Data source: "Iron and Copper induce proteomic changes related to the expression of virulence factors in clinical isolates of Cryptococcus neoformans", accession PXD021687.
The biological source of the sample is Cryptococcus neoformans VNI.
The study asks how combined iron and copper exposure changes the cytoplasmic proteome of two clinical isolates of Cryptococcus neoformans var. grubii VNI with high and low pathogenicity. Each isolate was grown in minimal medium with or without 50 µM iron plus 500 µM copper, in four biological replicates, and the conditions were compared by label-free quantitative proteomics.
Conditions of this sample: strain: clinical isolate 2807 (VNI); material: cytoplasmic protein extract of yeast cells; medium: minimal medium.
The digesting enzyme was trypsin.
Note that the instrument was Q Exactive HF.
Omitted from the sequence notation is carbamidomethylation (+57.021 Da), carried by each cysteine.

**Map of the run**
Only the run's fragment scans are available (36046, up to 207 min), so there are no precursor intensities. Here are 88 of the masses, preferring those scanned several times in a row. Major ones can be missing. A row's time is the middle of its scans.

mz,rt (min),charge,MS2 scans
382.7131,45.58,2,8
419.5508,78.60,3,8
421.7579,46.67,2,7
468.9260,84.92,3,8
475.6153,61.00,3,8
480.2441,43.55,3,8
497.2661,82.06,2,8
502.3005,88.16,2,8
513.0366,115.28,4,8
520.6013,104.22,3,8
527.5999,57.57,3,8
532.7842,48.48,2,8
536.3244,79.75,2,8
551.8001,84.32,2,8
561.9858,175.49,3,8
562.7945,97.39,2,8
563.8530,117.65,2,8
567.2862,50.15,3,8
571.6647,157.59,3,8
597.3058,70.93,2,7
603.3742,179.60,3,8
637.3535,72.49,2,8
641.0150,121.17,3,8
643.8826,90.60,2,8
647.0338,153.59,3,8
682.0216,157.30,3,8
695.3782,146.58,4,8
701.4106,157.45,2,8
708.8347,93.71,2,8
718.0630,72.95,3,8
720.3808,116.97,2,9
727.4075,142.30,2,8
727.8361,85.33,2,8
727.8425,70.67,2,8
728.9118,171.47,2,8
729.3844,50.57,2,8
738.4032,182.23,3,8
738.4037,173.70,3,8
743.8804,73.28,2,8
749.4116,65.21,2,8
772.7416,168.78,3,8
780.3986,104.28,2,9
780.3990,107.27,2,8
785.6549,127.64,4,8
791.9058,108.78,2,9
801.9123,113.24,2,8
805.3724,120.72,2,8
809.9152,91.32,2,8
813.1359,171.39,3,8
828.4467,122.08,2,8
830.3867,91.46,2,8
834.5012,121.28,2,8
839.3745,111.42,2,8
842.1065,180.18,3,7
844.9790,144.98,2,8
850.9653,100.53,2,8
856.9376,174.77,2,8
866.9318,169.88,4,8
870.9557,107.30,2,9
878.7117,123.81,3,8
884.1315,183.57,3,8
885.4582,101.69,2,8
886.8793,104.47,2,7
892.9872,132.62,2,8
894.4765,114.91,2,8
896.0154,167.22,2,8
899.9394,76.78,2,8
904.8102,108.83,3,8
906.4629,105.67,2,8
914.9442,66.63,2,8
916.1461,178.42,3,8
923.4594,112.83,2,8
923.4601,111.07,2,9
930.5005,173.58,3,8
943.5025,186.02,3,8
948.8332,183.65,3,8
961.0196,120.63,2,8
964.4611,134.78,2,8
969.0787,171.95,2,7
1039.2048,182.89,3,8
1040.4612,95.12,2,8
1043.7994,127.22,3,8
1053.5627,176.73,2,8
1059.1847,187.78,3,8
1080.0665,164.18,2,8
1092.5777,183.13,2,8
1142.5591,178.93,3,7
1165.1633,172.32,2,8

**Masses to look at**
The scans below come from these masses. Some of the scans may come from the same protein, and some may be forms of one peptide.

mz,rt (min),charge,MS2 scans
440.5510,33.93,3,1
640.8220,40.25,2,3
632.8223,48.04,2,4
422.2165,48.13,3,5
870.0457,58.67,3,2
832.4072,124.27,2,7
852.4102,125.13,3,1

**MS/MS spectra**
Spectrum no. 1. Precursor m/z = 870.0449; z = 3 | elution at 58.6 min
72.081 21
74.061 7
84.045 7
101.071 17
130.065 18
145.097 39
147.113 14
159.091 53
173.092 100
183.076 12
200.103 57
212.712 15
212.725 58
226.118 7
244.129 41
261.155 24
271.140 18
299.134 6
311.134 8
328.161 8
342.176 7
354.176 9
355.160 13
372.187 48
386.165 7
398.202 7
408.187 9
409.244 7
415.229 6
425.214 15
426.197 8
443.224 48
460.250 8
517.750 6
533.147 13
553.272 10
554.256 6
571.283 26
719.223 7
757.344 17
Shortlist: {"TAAQAQGEPCCDWVGETGSGHYVK": 0.90}
Fragment matches: 147.113 (y1 +K), 74.061 (y1²⁺), 409.244 (y3 +YV), 517.750 (y10²⁺), 173.092 (b2 +TA), 244.129 (b3 +A), 372.187 (b4 +Q), 443.224 (b5 +A), 571.283 (b6 +Q), 757.344 (b8 +GE), 226.118 (b3-H2O), 354.176 (b4-H2O), 355.160 (b4-NH3), 425.214 (b5-H2O), 426.197 (b5-NH3), 553.272 (b6-H2O), 554.256 (b6-NH3), 145.097 (a2), 415.229 (a5), 200.103 (internal-AQ), 271.140 (internal-AAQ), 328.161 (internal-QAQ), 342.176 (internal-AAQA), 386.165 (internal-AQGE), 533.147 (internal-PCCD), 719.223 (internal-PCCDW), 72.081 (immonium V), 84.045 (immonium E-H2O), 101.071 (immonium Q), 159.091 (immonium W)

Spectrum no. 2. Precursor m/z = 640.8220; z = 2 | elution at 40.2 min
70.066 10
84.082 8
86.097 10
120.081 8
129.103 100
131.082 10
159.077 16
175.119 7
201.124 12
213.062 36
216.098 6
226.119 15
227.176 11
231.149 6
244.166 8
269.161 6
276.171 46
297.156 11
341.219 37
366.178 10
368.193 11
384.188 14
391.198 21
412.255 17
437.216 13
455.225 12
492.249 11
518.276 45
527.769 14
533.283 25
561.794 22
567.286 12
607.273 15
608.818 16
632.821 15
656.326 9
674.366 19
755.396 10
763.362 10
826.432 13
Shortlist: {"FKDTDGVPM(+15.99)VR": 0.99}
Fragment matches: 175.119 (y1 +R), 518.276 (y4 +PM(+15.99)V), 674.366 (y6 +GV), 567.286 (y10²⁺), 276.171 (b2 +FK), 391.198 (b3 +D), 492.249 (b4 +T), 607.273 (b5 +D), 763.362 (b7 +GV), 437.216 (y8-NH3²⁺), 608.818 (precursor-CH4SO²⁺), 70.066 (immonium P), 84.082 (immonium K-NH3), 120.081 (immonium F)

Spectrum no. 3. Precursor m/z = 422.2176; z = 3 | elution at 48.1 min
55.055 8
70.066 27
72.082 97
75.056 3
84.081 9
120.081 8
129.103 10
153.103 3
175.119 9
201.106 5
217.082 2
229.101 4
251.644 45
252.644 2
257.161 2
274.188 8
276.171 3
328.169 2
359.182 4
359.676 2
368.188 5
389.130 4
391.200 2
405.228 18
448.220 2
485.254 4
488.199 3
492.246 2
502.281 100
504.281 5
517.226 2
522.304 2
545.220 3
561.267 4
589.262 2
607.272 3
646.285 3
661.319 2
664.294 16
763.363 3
Against scan 2, this peptide measures about 16.00 Da lighter. Shared peaks include that scan's b2, b3, b4, b5, b7 and y1. Shifted by that mass: scan 2's y4 to 502.281.
Shortlist: {"FKDTDGVPMVR": 0.99}
Fragment matches: 175.119 (y1 +R), 274.188 (y2 +V), 405.228 (y3 +M), 502.281 (y4 +P), 251.644 (y4²⁺), 276.171 (b2 +FK), 391.200 (b3 +D), 492.246 (b4 +T), 607.272 (b5 +D), 664.294 (b6 +G), 763.363 (b7 +V), 257.161 (y2-NH3), 485.254 (y4-NH3), 589.262 (b5-H2O), 646.285 (b6-H2O), 201.106 (internal-PM-CO), 217.082 (internal-DT), 229.101 (internal-PM), 328.169 (internal-VPM), 389.130 (internal-DTDG), 70.066 (immonium P), 72.082 (immonium V), 84.081 (immonium K-NH3), 120.081 (immonium F)

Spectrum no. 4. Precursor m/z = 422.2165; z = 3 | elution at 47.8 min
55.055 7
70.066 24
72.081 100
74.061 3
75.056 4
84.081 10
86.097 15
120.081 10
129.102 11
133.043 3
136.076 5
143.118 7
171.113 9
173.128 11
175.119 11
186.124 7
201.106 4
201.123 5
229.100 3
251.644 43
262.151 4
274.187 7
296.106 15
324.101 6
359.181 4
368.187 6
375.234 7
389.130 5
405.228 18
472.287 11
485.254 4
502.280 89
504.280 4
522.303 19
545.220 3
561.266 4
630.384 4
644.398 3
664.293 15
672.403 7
Same precursor as scan 3 and at about the same time. Recurring here: scan 3's b6, y1, y2, y3, y4 and y4²⁺.
Shortlist: {"FKDTDGVPMVR": 0.99}
Fragment matches: 175.119 (y1 +R), 274.187 (y2 +V), 405.228 (y3 +M), 502.280 (y4 +P), 251.644 (y4²⁺), 664.293 (b6), 485.254 (y4-NH3), 201.106 (internal-PM-CO), 229.100 (internal-PM), 389.130 (internal-DTDG), 70.066 (immonium P), 72.081 (immonium V), 74.061 (immonium T), 84.081 (immonium K-NH3), 120.081 (immonium F)

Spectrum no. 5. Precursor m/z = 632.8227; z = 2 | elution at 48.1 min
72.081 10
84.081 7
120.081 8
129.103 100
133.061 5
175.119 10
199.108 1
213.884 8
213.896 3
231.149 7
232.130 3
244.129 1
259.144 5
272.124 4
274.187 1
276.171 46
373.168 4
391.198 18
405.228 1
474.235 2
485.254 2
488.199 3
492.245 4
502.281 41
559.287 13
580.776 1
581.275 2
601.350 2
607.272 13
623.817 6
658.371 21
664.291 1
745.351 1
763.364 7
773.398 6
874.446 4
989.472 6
The same neutral mass as scan 3, at another charge and at about the same time. Recurring here: scan 3's b4, b5, b6, b7, y1, y2, y3 and y4.
Shortlist: {"FKDTDGVPMVR": 0.99}
Fragment matches: 175.119 (y1 +R), 274.187 (y2 +V), 405.228 (y3 +M), 502.281 (y4 +P), 601.350 (y5 +V), 658.371 (y6 +G), 773.398 (y7 +D), 874.446 (y8 +T), 989.472 (y9 +D), 559.287 (y10²⁺ +K), 276.171 (b2 +FK), 391.198 (b3 +D), 492.245 (b4 +T), 607.272 (b5 +D), 664.291 (b6 +G), 763.364 (b7 +V), 485.254 (y4-NH3), 259.144 (b2-NH3), 474.235 (b4-H2O), 745.351 (b7-H2O), 623.817 (precursor-H2O²⁺), 244.129 (internal-KD), 272.124 (internal-DGV), 72.081 (immonium V), 84.081 (immonium K-NH3), 120.081 (immonium F)

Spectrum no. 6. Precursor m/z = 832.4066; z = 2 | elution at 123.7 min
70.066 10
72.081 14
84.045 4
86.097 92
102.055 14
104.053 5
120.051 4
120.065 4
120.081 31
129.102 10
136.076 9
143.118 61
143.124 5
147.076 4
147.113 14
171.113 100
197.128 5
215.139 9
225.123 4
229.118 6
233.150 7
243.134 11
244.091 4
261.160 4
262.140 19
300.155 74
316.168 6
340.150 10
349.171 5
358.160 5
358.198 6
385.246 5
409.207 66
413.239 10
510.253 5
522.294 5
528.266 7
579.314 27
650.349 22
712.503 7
Shortlist: {"GLELDEDEIAGIFDK": 0.99}
Fragment matches: 147.113 (y1 +K), 262.140 (y2 +D), 409.207 (y3 +F), 522.294 (y4 +I), 579.314 (y5 +G), 650.349 (y6 +A), 171.113 (b2 +GL), 300.155 (b3 +E), 413.239 (b4 +L), 528.266 (b5 +D), 129.102 (y1-H2O), 510.253 (b5-H2O), 143.118 (a2), 385.246 (a4), 215.139 (internal-LE-CO), 225.123 (internal-LE-H2O), 229.118 (internal-LD), 243.134 (internal-LE), 261.160 (internal-IF), 340.150 (internal-ELD-H2O), 358.160 (internal-ELD), 84.045 (immonium E-H2O), 86.097 (immonium L/I), 102.055 (immonium E), 120.081 (immonium F)

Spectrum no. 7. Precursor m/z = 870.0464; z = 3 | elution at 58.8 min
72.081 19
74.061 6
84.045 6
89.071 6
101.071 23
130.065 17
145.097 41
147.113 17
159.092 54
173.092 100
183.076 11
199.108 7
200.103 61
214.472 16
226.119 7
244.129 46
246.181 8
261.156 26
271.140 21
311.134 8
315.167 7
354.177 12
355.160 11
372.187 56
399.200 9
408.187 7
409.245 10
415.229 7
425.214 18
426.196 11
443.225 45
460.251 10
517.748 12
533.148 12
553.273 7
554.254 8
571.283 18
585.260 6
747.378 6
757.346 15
Same precursor as scan 1 and at about the same time. The peaks in common include that scan's b4, b5, b6, b8, y1, y1²⁺, y3 and y10²⁺.
Shortlist: {"TAAQAQGEPCCDWVGETGSGHYVK": 0.90}
Fragment matches: 147.113 (y1 +K), 74.061 (y1²⁺), 246.181 (y2 +V), 409.245 (y3 +Y), 747.378 (y7), 517.748 (y10²⁺ +GET), 173.092 (b2 +TA), 244.129 (b3 +A), 372.187 (b4 +Q), 443.225 (b5 +A), 571.283 (b6 +Q), 757.346 (b8 +GE), 226.119 (b3-H2O), 354.177 (b4-H2O), 355.160 (b4-NH3), 425.214 (b5-H2O), 426.196 (b5-NH3), 553.273 (b6-H2O), 554.254 (b6-NH3), 145.097 (a2), 415.229 (a5), 200.103 (internal-AQ), 271.140 (internal-AAQ), 399.200 (internal-AQAQ), 533.148 (internal-PCCD), 72.081 (immonium V), 84.045 (immonium E-H2O), 101.071 (immonium Q), 159.092 (immonium W)

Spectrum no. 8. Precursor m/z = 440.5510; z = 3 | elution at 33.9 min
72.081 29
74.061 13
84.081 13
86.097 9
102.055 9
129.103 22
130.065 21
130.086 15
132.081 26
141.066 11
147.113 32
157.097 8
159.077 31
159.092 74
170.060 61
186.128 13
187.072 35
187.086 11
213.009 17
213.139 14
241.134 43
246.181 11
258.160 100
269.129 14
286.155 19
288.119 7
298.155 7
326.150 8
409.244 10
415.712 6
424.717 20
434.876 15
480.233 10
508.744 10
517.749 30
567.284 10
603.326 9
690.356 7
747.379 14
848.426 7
Against scan 1, this peptide measures about 1288.48 Da lighter. The peaks in common include scan 1's y1, y1²⁺, y3 and y10²⁺.
Shortlist: {"WVGETGSGHYVK": 0.99}
Fragment matches: 147.113 (y1 +K), 74.061 (y1²⁺), 246.181 (y2 +V), 409.244 (y3 +Y), 603.326 (y5 +GH), 690.356 (y6 +S), 747.379 (y7 +G), 848.426 (y8 +T), 424.717 (y8²⁺), 517.749 (y10²⁺ +GE), 567.284 (y11²⁺ +V), 286.155 (b2 +WV), 129.103 (y1-H2O), 130.086 (y1-NH3), 415.712 (y8-H2O²⁺), 480.233 (y9-H2O²⁺), 508.744 (y10-H2O²⁺), 258.160 (a2), 434.876 (precursor-NH3³⁺), 141.066 (internal-TG-H2O), 157.097 (internal-VG), 159.077 (internal-TG), 187.072 (internal-GE), 288.119 (internal-GET), 72.081 (immonium V), 84.081 (immonium K-NH3), 102.055 (immonium E), 159.092 (immonium W)

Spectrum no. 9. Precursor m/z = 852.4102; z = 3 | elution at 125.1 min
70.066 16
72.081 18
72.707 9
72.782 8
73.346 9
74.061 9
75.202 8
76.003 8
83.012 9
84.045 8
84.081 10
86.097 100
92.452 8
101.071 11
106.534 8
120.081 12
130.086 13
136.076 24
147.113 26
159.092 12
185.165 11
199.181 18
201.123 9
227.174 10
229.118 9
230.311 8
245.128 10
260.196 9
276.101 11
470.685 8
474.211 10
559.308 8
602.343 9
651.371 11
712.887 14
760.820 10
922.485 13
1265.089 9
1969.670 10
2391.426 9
Shortlist: {"M(+15.99)VHNGIEYGDM(+15.99)QLIAEAYDILK": 0.60}
Fragment matches: 147.113 (y1 +K), 74.061 (y1²⁺), 260.196 (y2 +L), 651.371 (y5 +YDI), 922.485 (y8 +AEA), 760.820 (b13²⁺), 130.086 (y1-NH3), 199.181 (internal-LI-CO), 201.123 (internal-DI-CO), 227.174 (internal-LI), 229.118 (internal-DI), 276.101 (internal-M(+15.99)Q), 72.081 (immonium V), 84.045 (immonium E-H2O), 84.081 (immonium K-NH3), 86.097 (immonium L/I), 101.071 (immonium Q), 136.076 (immonium Y)

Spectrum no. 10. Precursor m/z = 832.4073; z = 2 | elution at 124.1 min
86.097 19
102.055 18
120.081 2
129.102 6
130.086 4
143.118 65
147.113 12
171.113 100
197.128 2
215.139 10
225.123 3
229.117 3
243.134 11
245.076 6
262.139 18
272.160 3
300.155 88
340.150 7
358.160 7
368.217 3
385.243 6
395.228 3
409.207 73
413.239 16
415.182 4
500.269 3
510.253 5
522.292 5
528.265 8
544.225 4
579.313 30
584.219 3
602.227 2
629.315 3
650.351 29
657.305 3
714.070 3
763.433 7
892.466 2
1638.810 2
The same precursor as scan 6 and at about the same time. Recurring here: scan 6's b4, b5, y1, y2, y3, y4, y5 and y6.
Shortlist: {"GLELDEDEIAGIFDK": 0.99}
Fragment matches: 147.113 (y1 +K), 262.139 (y2 +D), 409.207 (y3 +F), 522.292 (y4 +I), 579.313 (y5 +G), 650.351 (y6 +A), 763.433 (y7 +I), 171.113 (b2 +GL), 300.155 (b3 +E), 413.239 (b4 +L), 528.265 (b5 +D), 657.305 (b6 +E), 129.102 (y1-H2O), 130.086 (y1-NH3), 395.228 (b4-H2O), 510.253 (b5-H2O), 143.118 (a2), 272.160 (a3), 385.243 (a4), 500.269 (a5), 629.315 (a6), 215.139 (internal-LE-CO), 225.123 (internal-LE-H2O), 229.117 (internal-LD), 243.134 (internal-LE), 245.076 (internal-DE), 340.150 (internal-ELD-H2O), 358.160 (internal-ELD), 86.097 (immonium L/I), 102.055 (immonium E), 120.081 (immonium F)

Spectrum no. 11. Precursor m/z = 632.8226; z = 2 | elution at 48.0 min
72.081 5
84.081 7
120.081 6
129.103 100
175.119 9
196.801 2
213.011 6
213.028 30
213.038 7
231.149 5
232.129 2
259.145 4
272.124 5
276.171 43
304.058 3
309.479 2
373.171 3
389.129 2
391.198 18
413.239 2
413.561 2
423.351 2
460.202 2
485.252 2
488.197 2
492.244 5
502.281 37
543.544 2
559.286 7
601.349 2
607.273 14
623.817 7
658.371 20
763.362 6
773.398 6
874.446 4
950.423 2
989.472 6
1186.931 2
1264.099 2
Same precursor as scan 5 and at about the same time. The peaks in common include that scan's y1, y4, y5, y6, y7, y8, y9 and y10²⁺.
Shortlist: {"FKDTDGVPMVR": 0.99}
Fragment matches: 175.119 (y1 +R), 502.281 (y4 +PMV), 601.349 (y5 +V), 658.371 (y6 +G), 773.398 (y7 +D), 874.446 (y8 +T), 989.472 (y9 +D), 559.286 (y10²⁺ +K), 276.171 (b2 +FK), 391.198 (b3 +D), 492.244 (b4 +T), 607.273 (b5 +D), 763.362 (b7 +GV), 485.252 (y4-NH3), 259.145 (b2-NH3), 623.817 (precursor-H2O²⁺), 272.124 (internal-DGV), 373.171 (internal-TDGV), 389.129 (internal-DTDG), 460.202 (internal-KDTD), 72.081 (immonium V), 84.081 (immonium K-NH3), 120.081 (immonium F)

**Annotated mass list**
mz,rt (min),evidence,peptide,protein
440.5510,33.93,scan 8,WVGETGSGHYVK,"6-phosphogluconate dehydrogenase, decarboxylating (J9VI11)"
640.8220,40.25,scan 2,FKDTDGVPM(+15.99)VR,"6-phosphogluconate dehydrogenase, decarboxylating (J9VI11)"
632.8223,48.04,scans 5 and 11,FKDTDGVPMVR,"6-phosphogluconate dehydrogenase, decarboxylating (J9VI11)"
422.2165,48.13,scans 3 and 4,FKDTDGVPMVR,"6-phosphogluconate dehydrogenase, decarboxylating (J9VI11)"
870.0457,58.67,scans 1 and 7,TAAQAQGEPCCDWVGETGSGHYVK,"6-phosphogluconate dehydrogenase, decarboxylating (J9VI11)"
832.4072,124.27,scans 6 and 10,GLELDEDEIAGIFDK,"6-phosphogluconate dehydrogenase, decarboxylating (J9VI11)"
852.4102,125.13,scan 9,M(+15.99)VHNGIEYGDM(+15.99)QLIAEAYDILK (uncertain),"6-phosphogluconate dehydrogenase, decarboxylating (J9VI11), if the peptide is right"

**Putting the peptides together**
- Scans 1, 2, 3, 4, 5, 6, 7, 8, 10 and 11: 4 peptides of 6-phosphogluconate dehydrogenase, decarboxylating (CNAG_07561, J9VI11). These scans cover residues 162-185, 209-223 and 243-253 of its 491 residues. Scan 9 may belong here too.